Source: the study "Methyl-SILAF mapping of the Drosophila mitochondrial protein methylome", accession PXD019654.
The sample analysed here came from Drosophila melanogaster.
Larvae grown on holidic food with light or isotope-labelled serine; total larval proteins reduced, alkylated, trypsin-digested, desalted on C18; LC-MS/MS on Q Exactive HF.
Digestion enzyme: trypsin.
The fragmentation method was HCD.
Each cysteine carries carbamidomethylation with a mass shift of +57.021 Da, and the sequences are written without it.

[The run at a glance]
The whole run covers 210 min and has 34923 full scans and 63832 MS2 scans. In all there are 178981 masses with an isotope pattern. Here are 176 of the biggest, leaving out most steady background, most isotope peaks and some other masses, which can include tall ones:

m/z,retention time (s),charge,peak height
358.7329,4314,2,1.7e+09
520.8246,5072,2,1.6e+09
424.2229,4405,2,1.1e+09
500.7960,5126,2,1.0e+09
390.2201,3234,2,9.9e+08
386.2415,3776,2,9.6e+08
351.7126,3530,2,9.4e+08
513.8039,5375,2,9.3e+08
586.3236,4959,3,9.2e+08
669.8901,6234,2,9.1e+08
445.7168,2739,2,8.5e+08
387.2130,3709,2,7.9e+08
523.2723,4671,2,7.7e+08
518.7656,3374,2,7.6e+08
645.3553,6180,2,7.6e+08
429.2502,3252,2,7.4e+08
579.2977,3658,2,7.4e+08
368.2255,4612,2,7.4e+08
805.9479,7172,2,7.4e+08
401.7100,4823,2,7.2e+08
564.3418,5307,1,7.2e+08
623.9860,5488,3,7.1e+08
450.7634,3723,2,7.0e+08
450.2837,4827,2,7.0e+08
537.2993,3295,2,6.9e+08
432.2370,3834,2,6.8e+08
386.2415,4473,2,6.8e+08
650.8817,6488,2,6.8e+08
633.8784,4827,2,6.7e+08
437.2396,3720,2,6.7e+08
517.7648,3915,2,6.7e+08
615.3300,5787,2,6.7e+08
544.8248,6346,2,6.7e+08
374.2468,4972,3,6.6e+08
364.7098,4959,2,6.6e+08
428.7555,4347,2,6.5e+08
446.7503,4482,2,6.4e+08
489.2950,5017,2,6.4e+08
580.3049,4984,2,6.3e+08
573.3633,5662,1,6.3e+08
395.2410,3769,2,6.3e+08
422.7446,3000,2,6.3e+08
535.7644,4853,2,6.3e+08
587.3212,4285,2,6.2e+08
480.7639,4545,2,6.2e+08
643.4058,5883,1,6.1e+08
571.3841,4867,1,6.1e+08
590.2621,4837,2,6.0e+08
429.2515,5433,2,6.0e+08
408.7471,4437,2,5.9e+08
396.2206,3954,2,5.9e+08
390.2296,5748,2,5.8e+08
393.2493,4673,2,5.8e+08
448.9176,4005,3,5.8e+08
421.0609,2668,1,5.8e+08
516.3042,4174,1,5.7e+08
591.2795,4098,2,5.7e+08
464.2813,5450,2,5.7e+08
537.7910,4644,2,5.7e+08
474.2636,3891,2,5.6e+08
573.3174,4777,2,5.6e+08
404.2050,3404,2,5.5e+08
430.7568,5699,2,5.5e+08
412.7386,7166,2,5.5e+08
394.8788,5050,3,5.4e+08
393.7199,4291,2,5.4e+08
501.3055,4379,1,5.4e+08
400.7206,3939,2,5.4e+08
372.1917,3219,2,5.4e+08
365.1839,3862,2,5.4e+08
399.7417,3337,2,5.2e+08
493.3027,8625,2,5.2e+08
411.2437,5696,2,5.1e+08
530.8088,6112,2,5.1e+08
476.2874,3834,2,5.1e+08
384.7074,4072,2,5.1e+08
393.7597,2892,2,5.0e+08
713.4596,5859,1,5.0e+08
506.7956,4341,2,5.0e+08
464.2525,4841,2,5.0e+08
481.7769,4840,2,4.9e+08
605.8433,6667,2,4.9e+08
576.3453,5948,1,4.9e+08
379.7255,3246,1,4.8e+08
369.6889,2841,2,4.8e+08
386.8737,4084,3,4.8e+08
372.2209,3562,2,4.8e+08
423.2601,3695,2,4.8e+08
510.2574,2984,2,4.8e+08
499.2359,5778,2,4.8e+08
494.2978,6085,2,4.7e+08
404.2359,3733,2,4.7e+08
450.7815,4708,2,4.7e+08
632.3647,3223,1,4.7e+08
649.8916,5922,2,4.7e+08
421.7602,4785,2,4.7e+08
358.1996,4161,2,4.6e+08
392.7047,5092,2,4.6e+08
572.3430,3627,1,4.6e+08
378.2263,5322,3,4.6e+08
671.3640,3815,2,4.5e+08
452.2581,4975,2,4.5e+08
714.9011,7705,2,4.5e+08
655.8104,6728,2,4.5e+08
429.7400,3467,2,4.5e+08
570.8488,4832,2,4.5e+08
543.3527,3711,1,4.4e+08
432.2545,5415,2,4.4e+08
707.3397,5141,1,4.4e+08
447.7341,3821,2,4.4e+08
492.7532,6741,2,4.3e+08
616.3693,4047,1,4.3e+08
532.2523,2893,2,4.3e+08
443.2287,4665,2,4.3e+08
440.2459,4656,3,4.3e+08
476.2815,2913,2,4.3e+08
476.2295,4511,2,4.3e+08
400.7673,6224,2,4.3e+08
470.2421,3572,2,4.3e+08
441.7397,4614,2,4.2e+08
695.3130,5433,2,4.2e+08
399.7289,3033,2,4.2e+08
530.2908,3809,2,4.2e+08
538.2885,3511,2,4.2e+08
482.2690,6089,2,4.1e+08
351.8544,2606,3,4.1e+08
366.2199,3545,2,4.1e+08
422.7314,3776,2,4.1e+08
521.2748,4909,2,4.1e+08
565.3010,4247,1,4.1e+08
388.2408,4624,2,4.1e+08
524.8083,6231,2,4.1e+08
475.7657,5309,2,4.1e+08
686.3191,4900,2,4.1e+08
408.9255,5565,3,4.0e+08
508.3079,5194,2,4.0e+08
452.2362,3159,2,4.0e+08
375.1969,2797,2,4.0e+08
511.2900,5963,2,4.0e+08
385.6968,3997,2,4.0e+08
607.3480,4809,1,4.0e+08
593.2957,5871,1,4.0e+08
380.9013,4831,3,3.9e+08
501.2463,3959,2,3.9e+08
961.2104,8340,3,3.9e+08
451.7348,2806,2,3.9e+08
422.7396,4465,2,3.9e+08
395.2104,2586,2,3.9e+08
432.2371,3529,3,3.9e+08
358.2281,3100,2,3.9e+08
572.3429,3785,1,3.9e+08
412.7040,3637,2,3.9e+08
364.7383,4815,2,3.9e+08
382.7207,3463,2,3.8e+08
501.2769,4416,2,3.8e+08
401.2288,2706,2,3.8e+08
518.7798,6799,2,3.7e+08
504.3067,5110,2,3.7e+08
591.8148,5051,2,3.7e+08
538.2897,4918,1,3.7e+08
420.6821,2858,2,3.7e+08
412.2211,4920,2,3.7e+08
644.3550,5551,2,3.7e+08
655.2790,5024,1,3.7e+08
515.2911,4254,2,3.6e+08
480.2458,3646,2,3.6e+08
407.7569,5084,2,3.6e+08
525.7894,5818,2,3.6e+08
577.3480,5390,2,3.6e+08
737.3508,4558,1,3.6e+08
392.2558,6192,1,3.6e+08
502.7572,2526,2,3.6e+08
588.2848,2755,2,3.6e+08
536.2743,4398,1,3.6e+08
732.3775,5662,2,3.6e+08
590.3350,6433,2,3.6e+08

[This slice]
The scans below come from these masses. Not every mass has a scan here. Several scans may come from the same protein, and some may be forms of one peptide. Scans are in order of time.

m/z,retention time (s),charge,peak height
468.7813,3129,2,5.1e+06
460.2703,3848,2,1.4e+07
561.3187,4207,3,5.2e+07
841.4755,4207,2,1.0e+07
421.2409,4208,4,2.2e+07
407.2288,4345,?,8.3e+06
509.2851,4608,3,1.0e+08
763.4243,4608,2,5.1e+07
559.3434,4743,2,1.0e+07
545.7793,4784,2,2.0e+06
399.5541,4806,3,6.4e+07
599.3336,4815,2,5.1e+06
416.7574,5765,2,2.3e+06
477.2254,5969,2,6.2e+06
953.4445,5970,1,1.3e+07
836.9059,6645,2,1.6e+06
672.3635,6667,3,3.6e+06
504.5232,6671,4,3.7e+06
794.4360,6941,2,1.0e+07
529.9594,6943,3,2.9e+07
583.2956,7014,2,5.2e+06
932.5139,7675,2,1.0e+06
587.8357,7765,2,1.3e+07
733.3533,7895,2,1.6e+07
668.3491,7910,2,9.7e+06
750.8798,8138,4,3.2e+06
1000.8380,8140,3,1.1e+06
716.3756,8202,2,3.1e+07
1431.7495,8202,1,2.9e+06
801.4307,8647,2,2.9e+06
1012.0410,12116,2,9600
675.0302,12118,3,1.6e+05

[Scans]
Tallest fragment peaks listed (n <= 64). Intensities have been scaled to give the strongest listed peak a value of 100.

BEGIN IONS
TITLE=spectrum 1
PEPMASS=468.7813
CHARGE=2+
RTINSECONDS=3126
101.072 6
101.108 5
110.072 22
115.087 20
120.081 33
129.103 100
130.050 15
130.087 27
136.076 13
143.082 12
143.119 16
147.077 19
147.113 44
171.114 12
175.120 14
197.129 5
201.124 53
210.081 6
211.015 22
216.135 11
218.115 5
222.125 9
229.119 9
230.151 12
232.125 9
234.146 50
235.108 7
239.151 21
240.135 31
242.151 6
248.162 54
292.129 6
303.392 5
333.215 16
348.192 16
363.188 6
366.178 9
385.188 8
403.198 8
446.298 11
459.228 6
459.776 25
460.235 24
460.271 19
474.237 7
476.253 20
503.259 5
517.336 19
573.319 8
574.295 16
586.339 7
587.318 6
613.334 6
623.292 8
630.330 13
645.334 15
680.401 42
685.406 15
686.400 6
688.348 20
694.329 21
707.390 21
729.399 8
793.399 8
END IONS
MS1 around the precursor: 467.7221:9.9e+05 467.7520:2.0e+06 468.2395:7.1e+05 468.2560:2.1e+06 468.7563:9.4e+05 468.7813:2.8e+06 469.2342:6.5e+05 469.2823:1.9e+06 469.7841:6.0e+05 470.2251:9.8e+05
Annotated peaks: 101.072 [a1], 101.108 [Imm-K], 129.103 [y1-H2O], 130.087 [y1-NH3], 136.076 [Imm-Y], 147.113 [y1], 216.135 [y2-H2O], 234.146 [y2], 239.151 [b2-H2O], 240.135 [b2-NH3], 333.215 [y3], 348.192 [int(YAL)], 403.198 [b3-NH3], 446.298 [y4], 459.776 [precursor-H2O^2], 460.271 [precursor-NH3^2], 474.237 [b4-NH3], 517.336 [y5], 586.339 [b5-H2O], 587.318 [b5-NH3], 680.401 [y6], 685.406 [b6-H2O]
Shortlist:
- QKYALVSK (99%)
From: Trifunctional enzyme subunit alpha, mitochondrial (Mtpalpha, Q9V397)

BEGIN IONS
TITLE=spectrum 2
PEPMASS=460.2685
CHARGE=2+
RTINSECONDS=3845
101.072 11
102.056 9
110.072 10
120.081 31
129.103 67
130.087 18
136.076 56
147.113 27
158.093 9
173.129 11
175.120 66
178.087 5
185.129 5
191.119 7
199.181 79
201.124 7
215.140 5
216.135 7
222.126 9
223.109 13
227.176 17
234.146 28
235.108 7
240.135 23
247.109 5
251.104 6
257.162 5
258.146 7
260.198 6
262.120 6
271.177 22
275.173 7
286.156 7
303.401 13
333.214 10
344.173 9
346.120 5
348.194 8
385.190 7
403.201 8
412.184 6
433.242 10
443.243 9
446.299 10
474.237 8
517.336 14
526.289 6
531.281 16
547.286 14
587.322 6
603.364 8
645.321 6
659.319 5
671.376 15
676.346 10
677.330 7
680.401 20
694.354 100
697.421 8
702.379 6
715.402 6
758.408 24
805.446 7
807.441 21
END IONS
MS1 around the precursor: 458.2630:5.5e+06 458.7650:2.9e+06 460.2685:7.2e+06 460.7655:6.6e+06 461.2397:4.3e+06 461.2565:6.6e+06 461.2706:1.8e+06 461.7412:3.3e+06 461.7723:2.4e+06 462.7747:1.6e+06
Relative to scan 1, this peptide measures about 17.03 Da lighter. The peaks in common include that scan's y1, y2, y3, y4, y5 and y6.
Annotated peaks: 101.072 [Imm-Q], 129.103 [y1-H2O], 130.087 [y1-NH3], 136.076 [Imm-Y], 147.113 [y1], 215.140 [y4-NH3^2], 216.135 [y2-H2O], 222.126 [b2-H2O], 223.109 [b2-NH3], 234.146 [y2], 240.135 [b2], 333.214 [y3], 348.194 [int(YAL)], 385.190 [b3-H2O], 403.201 [b3], 446.299 [y4], 474.237 [b4], 517.336 [y5], 587.322 [b5], 680.401 [y6]
Shortlist:
- [Gln->pyro-Glu]-QKYALVSK (99%)
From: Trifunctional enzyme subunit alpha, mitochondrial (Mtpalpha, Q9V397)

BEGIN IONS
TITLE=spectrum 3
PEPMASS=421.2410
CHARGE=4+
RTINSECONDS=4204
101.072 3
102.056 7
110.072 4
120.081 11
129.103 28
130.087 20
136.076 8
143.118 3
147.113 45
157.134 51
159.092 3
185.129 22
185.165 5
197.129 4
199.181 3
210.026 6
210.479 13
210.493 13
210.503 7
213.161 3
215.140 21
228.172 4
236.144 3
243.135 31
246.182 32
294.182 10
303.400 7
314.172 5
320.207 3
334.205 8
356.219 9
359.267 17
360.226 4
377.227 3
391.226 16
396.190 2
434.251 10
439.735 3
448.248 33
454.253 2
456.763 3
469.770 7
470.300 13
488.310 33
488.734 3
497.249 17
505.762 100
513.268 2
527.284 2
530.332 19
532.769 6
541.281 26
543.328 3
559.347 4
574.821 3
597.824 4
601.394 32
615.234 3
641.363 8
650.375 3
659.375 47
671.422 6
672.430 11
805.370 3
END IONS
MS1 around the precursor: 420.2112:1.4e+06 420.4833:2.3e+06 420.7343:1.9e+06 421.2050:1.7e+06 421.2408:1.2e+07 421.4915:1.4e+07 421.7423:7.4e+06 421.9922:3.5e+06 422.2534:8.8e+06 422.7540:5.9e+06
Annotated peaks: 102.056 [Imm-E], 129.103 [y1-H2O], 130.087 [y1-NH3], 147.113 [y1], 157.134 [int(AL-CO)], 185.129 [int(AL)], 185.165 [int(IV-CO)], 197.129 [int(PV)], 213.161 [int(IV)], 215.140 [int(LE-CO)], 228.172 [y2-H2O], 236.144 [b4^2], 243.135 [int(LE)], 246.182 [y2], 314.172 [int(ALE)], 334.205 [b6^2], 356.219 [int(LEI)], 359.267 [y3], 391.226 [b7^2], 439.735 [b8-NH3^2], 448.248 [b8^2], 454.253 [b4-NH3], 470.300 [y4-H2O], 488.310 [y4], 497.249 [b9-NH3^2], 505.762 [b9^2], 532.769 [b10-NH3^2], 541.281 [b10^2], 597.824 [b11^2], 601.394 [y5], 650.375 [b6-NH3], 672.430 [y6]
Shortlist:
- RGTRPVNNDALEIVK (99%)
From: Trifunctional enzyme subunit alpha, mitochondrial (Mtpalpha, Q9V397)

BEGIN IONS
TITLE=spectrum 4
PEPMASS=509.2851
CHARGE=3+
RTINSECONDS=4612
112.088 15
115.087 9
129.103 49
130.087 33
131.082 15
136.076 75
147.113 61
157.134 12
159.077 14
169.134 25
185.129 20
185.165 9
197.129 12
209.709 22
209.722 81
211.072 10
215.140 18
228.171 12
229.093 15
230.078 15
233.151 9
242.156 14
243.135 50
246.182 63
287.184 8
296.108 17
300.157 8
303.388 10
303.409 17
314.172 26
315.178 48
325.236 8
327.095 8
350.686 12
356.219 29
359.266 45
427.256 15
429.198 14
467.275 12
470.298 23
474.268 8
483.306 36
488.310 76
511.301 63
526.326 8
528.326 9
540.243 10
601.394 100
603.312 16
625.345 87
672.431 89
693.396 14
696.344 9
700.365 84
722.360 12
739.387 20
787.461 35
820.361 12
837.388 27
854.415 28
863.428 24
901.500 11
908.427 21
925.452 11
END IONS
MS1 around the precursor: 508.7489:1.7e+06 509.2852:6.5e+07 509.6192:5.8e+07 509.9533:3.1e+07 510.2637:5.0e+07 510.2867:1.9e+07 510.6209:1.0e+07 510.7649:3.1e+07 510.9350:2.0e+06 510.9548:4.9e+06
Compared with scan 3, the neutral mass is about 156.10 Da lighter. Shared peaks include scan 3's y1, y2, y3, y4, y5 and y6.
Annotated peaks: 112.088 [Imm-R-NH3], 129.103 [y1-H2O], 130.087 [y1-NH3], 131.082 [a2], 147.113 [y1], 157.134 [int(AL-CO)], 159.077 [b2], 169.134 [int(PV-CO)], 185.129 [int(AL)], 197.129 [int(PV)], 215.140 [int(LE-CO)], 228.171 [y2-H2O], 229.093 [int(NN)], 230.078 [int(ND)], 243.135 [int(LE)], 246.182 [y2], 287.184 [a3], 300.157 [int(DAL)], 314.172 [int(ALE)], 315.178 [b3], 356.219 [int(LEI)], 359.266 [y3], 427.256 [int(ALEI)], 429.198 [int(DALE)], 467.275 [int(RPVN)], 470.298 [y4-H2O], 483.306 [a5], 488.310 [y4], 511.301 [b5], 540.243 [int(PVNND)], 601.394 [y5], 625.345 [b6], 672.431 [y6], 722.360 [b7-NH3], 739.387 [b7], 787.461 [y7], 837.388 [b8-NH3], 854.415 [b8], 901.500 [y8], 908.427 [b9-NH3], 925.452 [b9]
Shortlist:
- GTRPVNNDALEIVK (99%)
From: Trifunctional enzyme subunit alpha, mitochondrial (Mtpalpha, Q9V397)
Further peaks fit a co-eluting peptide: GVYPEDALR, charge 2, m/z 510.26; its peaks: 474.268 [y4], 603.312 [y5], 700.365 [y6], 863.428 [y7]

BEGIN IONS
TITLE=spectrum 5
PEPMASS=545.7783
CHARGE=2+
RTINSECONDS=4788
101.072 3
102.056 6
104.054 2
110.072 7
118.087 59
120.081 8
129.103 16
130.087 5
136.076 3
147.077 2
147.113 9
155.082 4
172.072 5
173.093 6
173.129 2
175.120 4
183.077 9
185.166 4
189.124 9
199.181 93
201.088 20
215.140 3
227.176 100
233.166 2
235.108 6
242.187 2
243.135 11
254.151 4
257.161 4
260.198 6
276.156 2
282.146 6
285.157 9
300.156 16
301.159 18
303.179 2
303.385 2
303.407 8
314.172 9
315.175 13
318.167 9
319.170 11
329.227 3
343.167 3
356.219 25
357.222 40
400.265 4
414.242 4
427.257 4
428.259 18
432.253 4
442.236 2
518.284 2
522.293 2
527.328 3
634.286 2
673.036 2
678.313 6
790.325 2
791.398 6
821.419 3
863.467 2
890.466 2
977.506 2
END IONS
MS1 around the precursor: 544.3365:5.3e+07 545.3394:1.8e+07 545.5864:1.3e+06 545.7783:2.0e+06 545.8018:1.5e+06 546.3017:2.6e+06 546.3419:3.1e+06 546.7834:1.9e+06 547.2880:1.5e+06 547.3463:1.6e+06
Annotated peaks: 102.056 [a1], 129.103 [y1-H2O], 130.087 [y1-NH3], 147.113 [y1], 173.093 [a2], 183.077 [b2-H2O], 201.088 [b2], 276.156 [y2], 282.146 [b3-H2O], 300.156 [b3], 518.284 [y4], 678.313 [y5], 791.398 [y6], 890.466 [y7]
Shortlist:
- EAVLCLEEK (90%)
From: Trifunctional enzyme subunit alpha, mitochondrial (Mtpalpha, Q9V397)

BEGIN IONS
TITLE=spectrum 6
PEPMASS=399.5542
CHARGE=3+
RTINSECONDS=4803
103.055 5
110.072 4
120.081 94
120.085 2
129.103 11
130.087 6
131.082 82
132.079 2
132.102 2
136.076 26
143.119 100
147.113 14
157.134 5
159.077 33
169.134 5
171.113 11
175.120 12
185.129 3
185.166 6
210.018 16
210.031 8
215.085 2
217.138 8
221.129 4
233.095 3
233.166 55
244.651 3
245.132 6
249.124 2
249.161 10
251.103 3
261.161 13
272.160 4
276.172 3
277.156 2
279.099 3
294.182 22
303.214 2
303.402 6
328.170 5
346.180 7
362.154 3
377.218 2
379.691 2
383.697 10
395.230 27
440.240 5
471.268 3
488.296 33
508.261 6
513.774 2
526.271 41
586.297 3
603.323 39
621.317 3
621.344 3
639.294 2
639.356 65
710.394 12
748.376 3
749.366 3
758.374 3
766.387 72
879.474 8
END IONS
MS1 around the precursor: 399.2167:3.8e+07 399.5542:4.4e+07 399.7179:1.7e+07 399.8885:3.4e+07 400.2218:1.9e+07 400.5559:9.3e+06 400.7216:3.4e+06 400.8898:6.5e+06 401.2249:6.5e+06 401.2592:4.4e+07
Annotated peaks: 120.081 [Imm-F], 136.076 [Imm-Y], 143.119 [a2], 171.113 [b2], 175.120 [y1], 233.166 [int(IF-CO)], 244.651 [y4^2], 249.161 [int(LY-CO)], 251.103 [int(YD-CO)], 261.161 [int(IF)], 277.156 [int(LY)], 279.099 [int(YD)], 303.214 [y2], 383.697 [y6^2], 440.240 [y7^2], 471.268 [y4-NH3], 488.296 [y4], 513.774 [y8^2], 586.297 [y5-NH3], 603.323 [y5], 748.376 [b7-H2O], 749.366 [y6-NH3], 766.387 [b7], 879.474 [y7]
Shortlist:
- GIFLYDGQKR (99%)
From: Trifunctional enzyme subunit alpha, mitochondrial (Mtpalpha, Q9V397)

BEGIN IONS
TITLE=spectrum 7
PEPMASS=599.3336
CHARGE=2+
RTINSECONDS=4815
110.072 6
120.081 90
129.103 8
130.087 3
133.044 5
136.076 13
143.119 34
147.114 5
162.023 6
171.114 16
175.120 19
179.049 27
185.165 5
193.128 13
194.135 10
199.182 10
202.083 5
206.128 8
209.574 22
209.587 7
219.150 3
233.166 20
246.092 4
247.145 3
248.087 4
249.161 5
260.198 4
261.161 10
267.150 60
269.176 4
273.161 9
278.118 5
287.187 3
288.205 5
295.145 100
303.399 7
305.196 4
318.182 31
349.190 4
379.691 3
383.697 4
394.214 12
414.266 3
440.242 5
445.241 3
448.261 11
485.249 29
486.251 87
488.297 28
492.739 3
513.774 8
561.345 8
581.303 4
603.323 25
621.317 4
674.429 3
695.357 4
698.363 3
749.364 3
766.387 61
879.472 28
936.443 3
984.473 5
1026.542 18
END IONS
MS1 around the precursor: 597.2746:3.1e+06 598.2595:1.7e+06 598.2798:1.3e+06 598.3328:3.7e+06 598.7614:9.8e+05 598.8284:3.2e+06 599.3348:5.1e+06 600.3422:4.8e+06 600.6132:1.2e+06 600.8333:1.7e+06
Annotated peaks: 120.081 [Imm-F], 136.076 [Imm-Y], 143.119 [a2], 171.114 [b2], 175.120 [y1], 318.182 [b3], 383.697 [y6^2], 440.242 [y7^2], 488.297 [y4], 513.774 [y8^2], 603.323 [y5], 749.364 [y6-NH3], 766.387 [b7], 879.472 [y7], 1026.542 [y8]
Shortlist:
- GIFLYDGQKR selected as M+1 (90%)
From: Trifunctional enzyme subunit alpha, mitochondrial (Mtpalpha, Q9V397)

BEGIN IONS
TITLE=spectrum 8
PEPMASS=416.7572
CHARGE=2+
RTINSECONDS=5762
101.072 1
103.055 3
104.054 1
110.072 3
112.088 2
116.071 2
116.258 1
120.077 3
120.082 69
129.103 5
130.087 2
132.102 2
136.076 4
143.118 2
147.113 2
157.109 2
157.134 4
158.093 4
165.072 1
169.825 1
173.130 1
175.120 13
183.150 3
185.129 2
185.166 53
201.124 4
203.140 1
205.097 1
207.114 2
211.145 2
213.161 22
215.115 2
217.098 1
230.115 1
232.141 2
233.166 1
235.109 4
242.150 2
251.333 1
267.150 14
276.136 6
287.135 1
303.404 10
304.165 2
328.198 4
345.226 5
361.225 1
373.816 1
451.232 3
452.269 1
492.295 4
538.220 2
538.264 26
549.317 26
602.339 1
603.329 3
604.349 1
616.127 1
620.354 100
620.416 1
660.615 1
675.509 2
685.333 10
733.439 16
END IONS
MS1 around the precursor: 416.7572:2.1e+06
Annotated peaks: 112.088 [Imm-R-NH3], 120.082 [Imm-F], 157.109 [y1-H2O], 157.134 [int(LA-CO)], 158.093 [y1-NH3], 175.120 [y1], 185.129 [int(LA)], 185.166 [a2], 205.097 [int(GF)], 213.161 [b2], 215.115 [y2-NH3], 232.141 [y2], 242.150 [int(LAG)], 276.136 [int(AGF)], 328.198 [y3-NH3], 345.226 [y3], 492.295 [y4], 549.317 [y5], 603.329 [y6-NH3], 620.354 [y6], 733.439 [y7]
Shortlist:
- VLAGFLGR (99%)
From: Trifunctional enzyme subunit alpha, mitochondrial (Mtpalpha, Q9V397)

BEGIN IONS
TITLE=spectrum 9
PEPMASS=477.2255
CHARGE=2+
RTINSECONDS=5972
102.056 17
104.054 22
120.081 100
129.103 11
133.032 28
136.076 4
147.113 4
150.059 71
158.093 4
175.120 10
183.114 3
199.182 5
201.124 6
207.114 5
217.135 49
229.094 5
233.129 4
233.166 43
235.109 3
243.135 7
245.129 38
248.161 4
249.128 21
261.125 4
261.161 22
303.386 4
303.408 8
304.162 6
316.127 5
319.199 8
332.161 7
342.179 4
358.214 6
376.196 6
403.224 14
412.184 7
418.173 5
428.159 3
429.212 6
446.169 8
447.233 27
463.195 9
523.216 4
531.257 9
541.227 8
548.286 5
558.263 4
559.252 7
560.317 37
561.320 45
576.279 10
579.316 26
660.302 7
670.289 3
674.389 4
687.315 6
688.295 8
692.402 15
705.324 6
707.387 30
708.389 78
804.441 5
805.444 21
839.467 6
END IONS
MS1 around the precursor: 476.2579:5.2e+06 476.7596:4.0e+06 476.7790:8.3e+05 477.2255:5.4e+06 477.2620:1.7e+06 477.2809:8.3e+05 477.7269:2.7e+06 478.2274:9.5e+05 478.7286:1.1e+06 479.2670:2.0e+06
Annotated peaks: 102.056 [Imm-E], 104.054 [Imm-M], 120.081 [Imm-F], 150.059 [y1], 207.114 [a2], 229.094 [int(GGN)], 235.109 [b2], 249.128 [y2], 316.127 [int(SGGN)], 342.179 [int(GGNL)], 446.169 [b5-NH3], 463.195 [b5], 548.286 [a6], 559.252 [b6-NH3], 576.279 [b6], 687.315 [b7-H2O], 688.295 [b7-NH3], 705.324 [b7]
Shortlist:
- FSGGNLEVM (99%)
From: Trifunctional enzyme subunit alpha, mitochondrial (Mtpalpha, Q9V397)

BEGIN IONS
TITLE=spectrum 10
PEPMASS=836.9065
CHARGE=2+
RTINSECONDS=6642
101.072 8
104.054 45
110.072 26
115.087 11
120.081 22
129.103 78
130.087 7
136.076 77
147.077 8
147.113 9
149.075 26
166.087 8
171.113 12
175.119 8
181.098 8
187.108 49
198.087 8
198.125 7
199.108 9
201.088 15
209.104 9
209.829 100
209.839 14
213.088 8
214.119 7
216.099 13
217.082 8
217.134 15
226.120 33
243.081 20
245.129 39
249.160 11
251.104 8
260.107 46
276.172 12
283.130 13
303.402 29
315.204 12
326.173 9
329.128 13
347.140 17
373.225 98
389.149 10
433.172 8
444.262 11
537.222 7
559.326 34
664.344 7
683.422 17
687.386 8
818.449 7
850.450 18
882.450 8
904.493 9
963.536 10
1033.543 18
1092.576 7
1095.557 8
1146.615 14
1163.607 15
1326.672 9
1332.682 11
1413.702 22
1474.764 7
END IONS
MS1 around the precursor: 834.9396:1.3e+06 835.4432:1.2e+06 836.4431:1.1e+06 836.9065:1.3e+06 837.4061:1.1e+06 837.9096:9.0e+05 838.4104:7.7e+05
Annotated peaks: 101.072 [Imm-Q], 104.054 [Imm-M], 120.081 [Imm-F], 136.076 [Imm-Y], 187.108 [y2], 226.120 [int(GAP)], 243.081 [b2-NH3], 260.107 [b2], 315.204 [y3], 329.128 [b3-H2O], 347.140 [b3], 373.225 [int(PFK)], 444.262 [y4-H2O], 559.326 [y5], 687.386 [y7], 850.450 [y8], 963.536 [y9], 1092.576 [y10], 1163.607 [y11], 1326.672 [y12], 1413.702 [y13]
Shortlist:
- MQSYAELYGAPFKPA (99%)
From: Trifunctional enzyme subunit alpha, mitochondrial (Mtpalpha, Q9V397)

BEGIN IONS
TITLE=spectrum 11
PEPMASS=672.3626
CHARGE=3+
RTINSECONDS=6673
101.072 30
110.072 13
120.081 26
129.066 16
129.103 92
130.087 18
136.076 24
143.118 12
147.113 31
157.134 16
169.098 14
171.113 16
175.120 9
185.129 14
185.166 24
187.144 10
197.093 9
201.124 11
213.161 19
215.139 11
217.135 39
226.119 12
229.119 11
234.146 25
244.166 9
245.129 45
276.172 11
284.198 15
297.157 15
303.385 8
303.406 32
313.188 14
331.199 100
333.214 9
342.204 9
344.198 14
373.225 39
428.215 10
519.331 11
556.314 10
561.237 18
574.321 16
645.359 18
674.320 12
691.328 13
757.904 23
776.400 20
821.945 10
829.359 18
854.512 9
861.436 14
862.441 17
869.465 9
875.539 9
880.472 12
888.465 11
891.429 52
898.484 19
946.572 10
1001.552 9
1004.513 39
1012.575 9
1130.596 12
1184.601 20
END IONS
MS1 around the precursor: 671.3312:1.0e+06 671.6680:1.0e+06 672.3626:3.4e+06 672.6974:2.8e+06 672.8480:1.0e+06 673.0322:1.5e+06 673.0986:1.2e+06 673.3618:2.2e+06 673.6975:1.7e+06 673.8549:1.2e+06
Annotated peaks: 101.072 [a2], 120.081 [Imm-F], 129.066 [b2], 129.103 [y1-H2O], 130.087 [y1-NH3], 147.113 [y1], 226.119 [b3], 234.146 [y2], 297.157 [int(PAQ)], 313.188 [y3-H2O], 331.199 [y3], 342.204 [int(LLD)], 373.225 [int(PFK)], 428.215 [y4-H2O], 556.314 [y5-H2O], 574.321 [y5], 645.359 [y6], 757.904 [y14^2], 776.400 [y7], 821.945 [y15^2], 880.472 [b9-H2O], 891.429 [y8], 898.484 [b9], 1004.513 [y9]
Shortlist:
- GAPFKPAQTLLDMAKDPSK (99%)
From: Trifunctional enzyme subunit alpha, mitochondrial (Mtpalpha, Q9V397)

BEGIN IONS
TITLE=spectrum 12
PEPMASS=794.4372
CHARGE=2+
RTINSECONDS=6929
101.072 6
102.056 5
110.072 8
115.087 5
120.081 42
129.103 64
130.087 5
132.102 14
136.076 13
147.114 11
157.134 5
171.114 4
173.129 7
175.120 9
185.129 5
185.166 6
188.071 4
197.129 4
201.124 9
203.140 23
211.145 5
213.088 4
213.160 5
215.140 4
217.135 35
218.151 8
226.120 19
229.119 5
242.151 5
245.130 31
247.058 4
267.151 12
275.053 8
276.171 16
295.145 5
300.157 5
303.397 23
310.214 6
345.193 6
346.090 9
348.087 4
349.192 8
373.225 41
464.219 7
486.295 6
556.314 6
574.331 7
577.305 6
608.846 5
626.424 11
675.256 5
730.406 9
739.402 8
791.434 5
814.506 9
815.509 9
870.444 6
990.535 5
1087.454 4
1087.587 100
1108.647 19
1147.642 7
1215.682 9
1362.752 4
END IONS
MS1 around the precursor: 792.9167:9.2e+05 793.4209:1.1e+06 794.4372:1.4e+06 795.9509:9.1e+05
Against scan 11, this peptide measures about 427.21 Da lighter. The peaks in common include scan 11's b3 and y1. Moved by the same mass: that scan's y6 to 218.151 (y2 here), y7 to 349.192 (y3 here), y8 to 464.219 (y4 here), y9 to 577.305 (y5 here).
Annotated peaks: 101.072 [a2], 120.081 [Imm-F], 129.103 [y1-H2O], 130.087 [y1-NH3], 147.114 [y1], 201.124 [y2-NH3], 218.151 [y2], 226.120 [b3], 349.192 [y3], 373.225 [int(PFK)], 464.219 [y4], 577.305 [y5], 730.406 [y13^2], 791.434 [y7], 990.535 [y9], 1087.587 [y10], 1215.682 [y11], 1362.752 [y12]
Shortlist:
- GAPFKPAQTLLDMAK (99%)
From: Trifunctional enzyme subunit alpha, mitochondrial (Mtpalpha, Q9V397)

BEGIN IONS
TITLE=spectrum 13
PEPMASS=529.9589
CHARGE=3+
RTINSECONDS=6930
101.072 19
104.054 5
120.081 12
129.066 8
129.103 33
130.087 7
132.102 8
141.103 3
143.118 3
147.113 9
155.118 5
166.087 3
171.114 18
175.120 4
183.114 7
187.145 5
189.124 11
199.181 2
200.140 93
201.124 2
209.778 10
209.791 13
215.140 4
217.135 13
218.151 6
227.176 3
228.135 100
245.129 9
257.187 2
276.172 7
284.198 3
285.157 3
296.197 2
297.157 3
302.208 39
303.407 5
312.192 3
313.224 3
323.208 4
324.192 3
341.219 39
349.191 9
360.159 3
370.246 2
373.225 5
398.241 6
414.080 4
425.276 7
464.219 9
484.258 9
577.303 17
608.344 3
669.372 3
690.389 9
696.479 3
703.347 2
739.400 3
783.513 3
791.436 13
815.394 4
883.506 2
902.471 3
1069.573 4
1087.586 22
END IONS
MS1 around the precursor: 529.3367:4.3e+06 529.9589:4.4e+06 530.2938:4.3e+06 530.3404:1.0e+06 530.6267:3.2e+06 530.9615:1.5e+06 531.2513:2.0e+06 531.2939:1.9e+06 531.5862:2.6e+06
The same neutral mass as scan 12, at another charge and at about the same time. The peaks in common include that scan's y1, y2, y3, y4, y5, y7 and y10.
Annotated peaks: 101.072 [a2], 104.054 [Imm-M], 120.081 [Imm-F], 129.066 [b2], 129.103 [y1-H2O], 130.087 [y1-NH3], 147.113 [y1], 200.140 [y2-H2O], 201.124 [y2-NH3], 218.151 [y2], 297.157 [int(PAQ)], 349.191 [y3], 360.159 [int(LDM)], 373.225 [int(PFK)], 464.219 [y4], 484.258 [b5-NH3], 577.303 [y5], 608.344 [y11^2], 669.372 [b7], 690.389 [y6], 791.436 [y7], 902.471 [y8-NH3], 1069.573 [y10-H2O], 1087.586 [y10]
Shortlist:
- GAPFKPAQTLLDMAK (99%)
From: Trifunctional enzyme subunit alpha, mitochondrial (Mtpalpha, Q9V397)

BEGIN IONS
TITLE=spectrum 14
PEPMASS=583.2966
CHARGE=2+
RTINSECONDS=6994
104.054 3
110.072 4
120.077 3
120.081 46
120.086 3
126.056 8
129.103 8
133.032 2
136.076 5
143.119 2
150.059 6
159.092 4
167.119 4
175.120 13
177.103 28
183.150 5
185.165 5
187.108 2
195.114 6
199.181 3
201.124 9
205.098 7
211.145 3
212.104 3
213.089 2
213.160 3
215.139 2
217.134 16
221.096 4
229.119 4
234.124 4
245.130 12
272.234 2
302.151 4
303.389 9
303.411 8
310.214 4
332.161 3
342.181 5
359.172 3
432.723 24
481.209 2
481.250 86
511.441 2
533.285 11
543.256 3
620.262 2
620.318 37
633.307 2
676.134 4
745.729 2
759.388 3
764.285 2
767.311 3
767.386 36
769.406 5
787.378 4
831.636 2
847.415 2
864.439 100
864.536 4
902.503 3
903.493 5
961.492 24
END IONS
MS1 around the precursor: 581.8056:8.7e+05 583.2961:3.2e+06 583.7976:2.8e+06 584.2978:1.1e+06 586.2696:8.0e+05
Annotated peaks: 120.081 [Imm-F], 167.119 [int(PP-CO)], 175.120 [y1], 177.103 [a2], 195.114 [int(PP)], 205.098 [b2], 212.104 [int(GGP)], 217.134 [int(FP-CO)], 245.130 [int(FP)], 302.151 [b3], 332.161 [int(PFS)], 342.181 [int(FPP)], 359.172 [int(GGPF)], 432.723 [y8^2], 481.250 [y9^2], 533.285 [y5], 543.256 [int(PPFSGG)], 620.318 [y6], 633.307 [b6], 767.386 [y7], 847.415 [y8-NH3], 864.439 [y8], 961.492 [y9]
Shortlist:
- GFPPFSGGPFR (99%)
From: Trifunctional enzyme subunit alpha, mitochondrial (Mtpalpha, Q9V397)

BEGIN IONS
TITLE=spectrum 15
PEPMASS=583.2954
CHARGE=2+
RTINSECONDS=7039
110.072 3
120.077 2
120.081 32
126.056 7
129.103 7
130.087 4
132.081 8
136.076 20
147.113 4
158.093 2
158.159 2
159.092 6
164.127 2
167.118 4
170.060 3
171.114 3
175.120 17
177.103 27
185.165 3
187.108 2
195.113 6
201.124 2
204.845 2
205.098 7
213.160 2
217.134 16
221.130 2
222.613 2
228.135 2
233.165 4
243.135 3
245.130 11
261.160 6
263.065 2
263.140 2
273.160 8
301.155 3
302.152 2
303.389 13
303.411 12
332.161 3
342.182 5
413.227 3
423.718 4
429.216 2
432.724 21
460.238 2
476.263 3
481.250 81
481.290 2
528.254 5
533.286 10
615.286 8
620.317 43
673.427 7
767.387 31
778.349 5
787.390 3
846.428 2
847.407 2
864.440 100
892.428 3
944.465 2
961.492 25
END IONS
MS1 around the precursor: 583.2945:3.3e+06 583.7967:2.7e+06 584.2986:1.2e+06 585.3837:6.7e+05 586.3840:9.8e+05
Same precursor as scan 14. The peaks in common include that scan's y1, y5, y6, y7, y8, y8^2, y9 and y9^2.
Annotated peaks: 120.081 [Imm-F], 158.093 [y1-NH3], 167.118 [int(PP-CO)], 175.120 [y1], 177.103 [a2], 195.113 [int(PP)], 205.098 [b2], 217.134 [int(FP-CO)], 245.130 [int(FP)], 302.152 [b3], 332.161 [int(PFS)], 342.182 [int(FPP)], 423.718 [y8-H2O^2], 429.216 [int(PPFS)], 432.724 [y8^2], 476.263 [y4], 481.250 [y9^2], 533.286 [y5], 620.317 [y6], 767.387 [y7], 846.428 [y8-H2O], 847.407 [y8-NH3], 864.440 [y8], 944.465 [y9-NH3], 961.492 [y9]
Shortlist:
- GFPPFSGGPFR (99%)
From: Trifunctional enzyme subunit alpha, mitochondrial (Mtpalpha, Q9V397)

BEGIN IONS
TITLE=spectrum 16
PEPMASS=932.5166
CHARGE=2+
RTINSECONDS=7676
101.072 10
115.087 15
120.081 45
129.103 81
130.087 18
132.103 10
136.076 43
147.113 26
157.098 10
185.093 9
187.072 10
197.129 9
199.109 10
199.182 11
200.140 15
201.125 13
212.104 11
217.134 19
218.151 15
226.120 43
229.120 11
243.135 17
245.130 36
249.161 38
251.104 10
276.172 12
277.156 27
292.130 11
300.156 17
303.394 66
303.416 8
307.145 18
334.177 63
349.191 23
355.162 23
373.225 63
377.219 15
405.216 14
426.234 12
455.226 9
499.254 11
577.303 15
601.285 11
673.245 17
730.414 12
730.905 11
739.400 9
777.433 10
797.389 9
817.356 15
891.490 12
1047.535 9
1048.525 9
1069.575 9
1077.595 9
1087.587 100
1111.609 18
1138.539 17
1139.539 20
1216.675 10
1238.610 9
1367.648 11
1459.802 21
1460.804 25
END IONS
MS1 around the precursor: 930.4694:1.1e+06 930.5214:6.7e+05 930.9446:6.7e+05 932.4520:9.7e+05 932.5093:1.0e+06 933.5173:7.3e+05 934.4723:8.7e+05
Compared with scan 12, this peptide measures about 276.16 Da heavier. The peaks in common include scan 12's y1, y2, y3, y5 and y10.
Annotated peaks: 101.072 [Imm-Q], 120.081 [Imm-F], 129.103 [y1-H2O], 130.087 [y1-NH3], 136.076 [Imm-Y], 147.113 [y1], 200.140 [y2-H2O], 201.125 [y2-NH3], 218.151 [y2], 226.120 [int(GAP)], 249.161 [a2], 277.156 [b2], 292.130 [int(YGA)], 334.177 [b3], 349.191 [y3], 373.225 [int(PFK)], 377.219 [a4], 405.216 [b4], 577.303 [y5], 777.433 [b7], 1069.575 [y10-H2O], 1087.587 [y10], 1459.802 [y13], 1460.804 [y13 iso1]
Shortlist:
- LYGAPFKPAQTLLDMAK (90%)
From: Trifunctional enzyme subunit alpha, mitochondrial (Mtpalpha, Q9V397)

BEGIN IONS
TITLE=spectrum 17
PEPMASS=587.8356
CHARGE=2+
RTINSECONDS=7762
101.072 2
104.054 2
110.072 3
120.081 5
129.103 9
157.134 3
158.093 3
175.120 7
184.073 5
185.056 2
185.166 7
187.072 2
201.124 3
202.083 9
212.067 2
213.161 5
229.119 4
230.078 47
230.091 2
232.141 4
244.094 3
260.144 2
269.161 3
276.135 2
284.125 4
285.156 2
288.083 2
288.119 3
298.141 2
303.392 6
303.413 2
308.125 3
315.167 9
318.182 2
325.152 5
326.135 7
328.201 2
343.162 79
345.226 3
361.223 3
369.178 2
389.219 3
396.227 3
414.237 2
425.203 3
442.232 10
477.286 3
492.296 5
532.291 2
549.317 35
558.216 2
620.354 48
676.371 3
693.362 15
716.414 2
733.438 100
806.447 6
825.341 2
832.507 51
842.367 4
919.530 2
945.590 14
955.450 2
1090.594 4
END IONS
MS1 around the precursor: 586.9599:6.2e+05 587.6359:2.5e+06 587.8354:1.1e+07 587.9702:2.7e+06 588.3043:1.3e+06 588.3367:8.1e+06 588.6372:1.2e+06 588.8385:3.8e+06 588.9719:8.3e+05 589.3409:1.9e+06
Compared with scan 8, this peptide measures about 342.16 Da heavier. Recurring here: scan 8's y1, y2, y3, y4, y5, y6 and y7.
Annotated peaks: 120.081 [Imm-F], 158.093 [y1-NH3], 175.120 [y1], 185.166 [int(LV-CO)], 201.124 [int(DL-CO)], 202.083 [a2], 212.067 [b2-H2O], 213.161 [int(LV)], 229.119 [int(DL)], 230.078 [b2], 232.141 [y2], 276.135 [int(AGF)], 315.167 [a3], 318.182 [int(GFL)], 325.152 [b3-H2O], 326.135 [b3-NH3], 328.201 [y3-NH3], 343.162 [b3], 345.226 [y3], 389.219 [int(LAGF)], 414.237 [a4], 425.203 [b4-NH3], 442.232 [b4], 492.296 [y4], 532.291 [y5-NH3], 549.317 [y5], 620.354 [y6], 716.414 [y7-NH3], 733.438 [y7], 832.507 [y8], 945.590 [y9]
Shortlist:
- NDLVLAGFLGR (99%)
From: Trifunctional enzyme subunit alpha, mitochondrial (Mtpalpha, Q9V397)

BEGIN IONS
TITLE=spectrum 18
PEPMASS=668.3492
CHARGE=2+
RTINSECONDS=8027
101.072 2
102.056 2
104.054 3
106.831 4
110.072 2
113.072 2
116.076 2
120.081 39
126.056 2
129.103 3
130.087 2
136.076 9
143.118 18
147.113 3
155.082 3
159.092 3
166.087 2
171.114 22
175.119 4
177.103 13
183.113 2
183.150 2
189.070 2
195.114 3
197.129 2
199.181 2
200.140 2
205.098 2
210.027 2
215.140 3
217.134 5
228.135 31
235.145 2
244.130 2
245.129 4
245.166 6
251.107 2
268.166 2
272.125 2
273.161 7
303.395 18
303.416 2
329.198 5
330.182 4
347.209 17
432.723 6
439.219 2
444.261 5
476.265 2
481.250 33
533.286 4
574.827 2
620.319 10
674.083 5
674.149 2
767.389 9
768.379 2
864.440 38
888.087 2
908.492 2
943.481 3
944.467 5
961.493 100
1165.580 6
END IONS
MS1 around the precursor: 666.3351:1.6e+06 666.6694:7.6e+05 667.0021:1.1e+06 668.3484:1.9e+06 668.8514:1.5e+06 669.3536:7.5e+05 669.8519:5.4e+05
Relative to scan 14, the neutral mass is about 170.11 Da heavier. Shared peaks include scan 14's y1, y5, y6, y7, y8, y8^2, y9 and y9^2.
Annotated peaks: 120.081 [Imm-F], 143.118 [a2], 155.082 [int(GP)], 171.114 [b2], 175.119 [y1], 177.103 [int(GF-CO)], 195.114 [int(PP)], 200.140 [a3], 205.098 [int(GF)], 217.134 [int(FP-CO)], 228.135 [b3], 245.129 [int(FP)], 432.723 [y8^2], 476.265 [y4], 481.250 [y9^2], 533.286 [y5], 620.319 [y6], 767.389 [y7], 864.440 [y8], 943.481 [y9-H2O], 944.467 [y9-NH3], 961.493 [y9], 1165.580 [y11]
Shortlist:
- GLGFPPFSGGPFR (99%)
From: Trifunctional enzyme subunit alpha, mitochondrial (Mtpalpha, Q9V397)

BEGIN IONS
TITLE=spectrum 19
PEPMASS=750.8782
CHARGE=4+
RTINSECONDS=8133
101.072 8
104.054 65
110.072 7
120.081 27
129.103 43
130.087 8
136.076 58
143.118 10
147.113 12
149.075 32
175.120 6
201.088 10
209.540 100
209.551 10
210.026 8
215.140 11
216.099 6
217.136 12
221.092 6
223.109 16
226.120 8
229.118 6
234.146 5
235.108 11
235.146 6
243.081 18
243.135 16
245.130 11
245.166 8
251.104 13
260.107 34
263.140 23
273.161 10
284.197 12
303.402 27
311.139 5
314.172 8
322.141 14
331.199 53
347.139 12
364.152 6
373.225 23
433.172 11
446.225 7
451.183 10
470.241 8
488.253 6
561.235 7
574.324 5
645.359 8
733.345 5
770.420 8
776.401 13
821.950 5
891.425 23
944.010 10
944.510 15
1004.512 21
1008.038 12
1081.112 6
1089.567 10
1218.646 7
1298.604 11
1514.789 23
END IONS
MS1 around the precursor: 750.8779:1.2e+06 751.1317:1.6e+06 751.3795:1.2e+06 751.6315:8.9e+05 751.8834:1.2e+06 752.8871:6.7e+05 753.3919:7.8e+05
Compared with scan 11, this peptide measures about 985.42 Da heavier. The peaks in common include that scan's y2, y3, y5, y6, y7, y8, y9 and y15^2.
Annotated peaks: 101.072 [Imm-Q], 104.054 [Imm-M], 120.081 [Imm-F], 129.103 [y1-H2O], 130.087 [y1-NH3], 136.076 [Imm-Y], 147.113 [y1], 201.088 [int(AE)], 215.140 [int(TL)], 216.099 [int(QS)], 217.136 [int(PF-CO)], 221.092 [int(YG)], 223.109 [int(SY-CO)], 226.120 [int(GAP)], 229.118 [int(LD)], 234.146 [y2], 235.108 [int(YA)], 243.081 [b2-NH3], 243.135 [int(EL)], 245.130 [int(PF)], 251.104 [int(SY)], 260.107 [b2], 314.172 [y3-NH3], 322.141 [int(SYA)], 331.199 [y3], 347.139 [b3], 364.152 [int(YAE)], 373.225 [int(PFK)], 446.225 [y4], 451.183 [int(SYAE)], 574.324 [y5], 645.359 [y6], 776.401 [y7], 821.950 [y15^2], 891.425 [y8], 944.010 [y17^2], 944.510 [y17^2 iso1], 1004.512 [y9], 1008.038 [y19^2], 1089.567 [y20^2], 1218.646 [y11], 1514.789 [y14]
Shortlist:
- MQSYAELYGAPFKPAQTLLDMAKDPSK (99%)
From: Trifunctional enzyme subunit alpha, mitochondrial (Mtpalpha, Q9V397)

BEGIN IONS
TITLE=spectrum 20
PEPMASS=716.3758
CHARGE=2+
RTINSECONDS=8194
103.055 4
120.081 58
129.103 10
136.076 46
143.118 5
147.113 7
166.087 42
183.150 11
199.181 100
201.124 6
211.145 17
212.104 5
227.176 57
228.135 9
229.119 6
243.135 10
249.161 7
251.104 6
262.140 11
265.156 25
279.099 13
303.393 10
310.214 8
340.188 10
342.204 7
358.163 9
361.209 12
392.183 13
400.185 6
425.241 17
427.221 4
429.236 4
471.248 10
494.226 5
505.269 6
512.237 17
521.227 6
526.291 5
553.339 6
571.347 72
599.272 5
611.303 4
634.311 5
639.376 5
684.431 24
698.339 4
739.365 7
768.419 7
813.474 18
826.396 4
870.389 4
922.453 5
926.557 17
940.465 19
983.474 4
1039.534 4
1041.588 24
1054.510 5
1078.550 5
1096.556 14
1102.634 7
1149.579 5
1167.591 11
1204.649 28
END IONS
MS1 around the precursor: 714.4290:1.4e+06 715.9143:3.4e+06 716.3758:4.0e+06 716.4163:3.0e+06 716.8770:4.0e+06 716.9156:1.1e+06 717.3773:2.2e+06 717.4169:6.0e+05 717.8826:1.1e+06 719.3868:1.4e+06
Annotated peaks: 120.081 [Imm-F], 166.087 [y1], 183.150 [int(PL-CO)], 199.181 [a2], 201.124 [int(LD-CO)], 211.145 [int(PL)], 227.176 [b2], 228.135 [int(VGA)], 229.119 [int(LD)], 243.135 [int(LE)], 265.156 [y2], 340.188 [int(PLE)], 342.204 [b3], 427.221 [int(SPLE)], 429.236 [b4], 512.237 [int(PLEGD)], 526.291 [b5], 611.303 [int(PLEGDV)], 639.376 [b6], 768.419 [b7], 922.453 [b9-H2O], 940.465 [b9], 1039.534 [b10], 1078.550 [b11-H2O], 1096.556 [b11], 1149.579 [b12-H2O], 1167.591 [b12]
Shortlist:
- ILDSPLEGDVGAVF (99%)
From: Trifunctional enzyme subunit alpha, mitochondrial (Mtpalpha, Q9V397)

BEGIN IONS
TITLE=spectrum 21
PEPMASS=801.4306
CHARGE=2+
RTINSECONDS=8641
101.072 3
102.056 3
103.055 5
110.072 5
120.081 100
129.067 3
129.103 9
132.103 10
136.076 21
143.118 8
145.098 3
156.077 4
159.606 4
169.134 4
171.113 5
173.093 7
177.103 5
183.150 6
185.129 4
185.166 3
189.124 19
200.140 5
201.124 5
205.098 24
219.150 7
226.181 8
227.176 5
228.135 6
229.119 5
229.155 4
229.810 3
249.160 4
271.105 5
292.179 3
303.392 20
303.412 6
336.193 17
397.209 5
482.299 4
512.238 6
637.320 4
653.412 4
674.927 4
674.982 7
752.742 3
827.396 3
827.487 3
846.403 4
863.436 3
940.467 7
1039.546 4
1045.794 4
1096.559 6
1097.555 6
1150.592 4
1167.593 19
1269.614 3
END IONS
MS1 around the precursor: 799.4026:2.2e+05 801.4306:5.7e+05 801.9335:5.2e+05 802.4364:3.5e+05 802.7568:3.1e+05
Against scan 20, the neutral mass is about 170.11 Da heavier. Shared peaks include that scan's b2, b9, b10, b11 and b12. Shifted by that mass: that scan's y1 to 336.193 (y3 here).
Annotated peaks: 101.072 [int(GA-CO)], 102.056 [Imm-E], 120.081 [Imm-F], 129.067 [int(GA)], 132.103 [y1], 171.113 [y2-H2O], 177.103 [int(FG-CO)], 189.124 [y2], 201.124 [int(LD-CO)], 205.098 [int(FG)], 227.176 [b2], 228.135 [int(VGA)], 229.119 [int(LD)], 336.193 [y3], 397.209 [int(PLEG)], 512.238 [int(PLEGD)], 940.467 [b9], 1039.546 [b10], 1096.559 [b11], 1097.555 [b11 iso1], 1167.593 [b12]
Shortlist:
- ILDSPLEGDVGAVFGL (99%)
From: Trifunctional enzyme subunit alpha, mitochondrial (Mtpalpha, Q9V397)

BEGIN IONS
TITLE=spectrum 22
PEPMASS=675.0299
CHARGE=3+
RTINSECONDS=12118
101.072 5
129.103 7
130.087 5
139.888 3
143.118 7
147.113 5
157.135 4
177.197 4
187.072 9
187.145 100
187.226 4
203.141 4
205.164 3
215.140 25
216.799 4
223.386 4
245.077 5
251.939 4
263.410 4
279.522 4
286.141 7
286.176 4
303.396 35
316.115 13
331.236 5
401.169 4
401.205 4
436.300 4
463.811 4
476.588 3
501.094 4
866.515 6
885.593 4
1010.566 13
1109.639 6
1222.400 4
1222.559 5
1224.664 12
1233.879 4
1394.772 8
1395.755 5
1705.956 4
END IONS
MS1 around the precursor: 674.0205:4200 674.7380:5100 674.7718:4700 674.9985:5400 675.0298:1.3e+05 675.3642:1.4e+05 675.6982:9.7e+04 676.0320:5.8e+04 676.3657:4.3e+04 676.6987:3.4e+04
Annotated peaks: 129.103 [y1-H2O], 130.087 [y1-NH3], 147.113 [y1], 187.072 [int(AD)], 187.145 [a2], 215.140 [b2], 245.077 [int(DE)], 286.141 [int(EVG)], 286.176 [b3], 316.115 [int(ADE)], 331.236 [y3], 401.169 [int(DEVG)], 401.205 [b4], 866.515 [y8], 1010.566 [y10], 1109.639 [y11], 1224.664 [y12], 1394.772 [y14]
Shortlist:
- TLADEVGIDVGSHIAVDLAK (99%)
From: Trifunctional enzyme subunit alpha, mitochondrial (Mtpalpha, Q9V397)

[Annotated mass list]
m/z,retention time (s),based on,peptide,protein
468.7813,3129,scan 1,QKYALVSK,Mtpalpha
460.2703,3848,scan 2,[Gln->pyro-Glu]-QKYALVSK,Mtpalpha
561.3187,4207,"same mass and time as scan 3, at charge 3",RGTRPVNNDALEIVK,Mtpalpha
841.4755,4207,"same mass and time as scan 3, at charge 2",RGTRPVNNDALEIVK,Mtpalpha
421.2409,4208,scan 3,RGTRPVNNDALEIVK,Mtpalpha
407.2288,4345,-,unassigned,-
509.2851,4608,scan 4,GTRPVNNDALEIVK,Mtpalpha
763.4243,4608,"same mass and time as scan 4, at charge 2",GTRPVNNDALEIVK,Mtpalpha
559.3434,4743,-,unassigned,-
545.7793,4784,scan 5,EAVLCLEEK,Mtpalpha
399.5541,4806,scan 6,GIFLYDGQKR,Mtpalpha
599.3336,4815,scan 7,GIFLYDGQKR selected as M+1,Mtpalpha
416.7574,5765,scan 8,VLAGFLGR,Mtpalpha
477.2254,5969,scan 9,FSGGNLEVM,Mtpalpha
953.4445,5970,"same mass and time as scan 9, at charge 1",FSGGNLEVM,Mtpalpha
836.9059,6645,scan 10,MQSYAELYGAPFKPA,Mtpalpha
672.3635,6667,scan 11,GAPFKPAQTLLDMAKDPSK,Mtpalpha
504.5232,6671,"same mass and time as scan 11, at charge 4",GAPFKPAQTLLDMAKDPSK,Mtpalpha
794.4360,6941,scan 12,GAPFKPAQTLLDMAK,Mtpalpha
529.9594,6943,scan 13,GAPFKPAQTLLDMAK,Mtpalpha
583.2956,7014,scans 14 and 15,GFPPFSGGPFR,Mtpalpha
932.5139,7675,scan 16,LYGAPFKPAQTLLDMAK,Mtpalpha
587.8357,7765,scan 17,NDLVLAGFLGR,Mtpalpha
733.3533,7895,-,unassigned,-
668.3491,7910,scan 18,GLGFPPFSGGPFR,Mtpalpha
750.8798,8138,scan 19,MQSYAELYGAPFKPAQTLLDMAKDPSK,Mtpalpha
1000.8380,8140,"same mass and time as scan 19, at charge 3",MQSYAELYGAPFKPAQTLLDMAKDPSK,Mtpalpha
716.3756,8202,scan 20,ILDSPLEGDVGAVF,Mtpalpha
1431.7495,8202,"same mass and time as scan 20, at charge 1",ILDSPLEGDVGAVF,Mtpalpha
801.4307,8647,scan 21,ILDSPLEGDVGAVFGL,Mtpalpha
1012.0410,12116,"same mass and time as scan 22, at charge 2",TLADEVGIDVGSHIAVDLAK,Mtpalpha
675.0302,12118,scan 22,TLADEVGIDVGSHIAVDLAK,Mtpalpha

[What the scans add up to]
- Scans 1, 2, 3, 4, 5, 6, 7, 8, 9, 10, 11, 12, 13, 14, 15, 16, 17, 18, 19, 20, 21 and 22: 18 peptides of Trifunctional enzyme subunit alpha, mitochondrial (Mtpalpha, Q9V397). These scans cover residues 598-617, 623-642, 647-678, 697-732 and 746-772 of its 783 residues.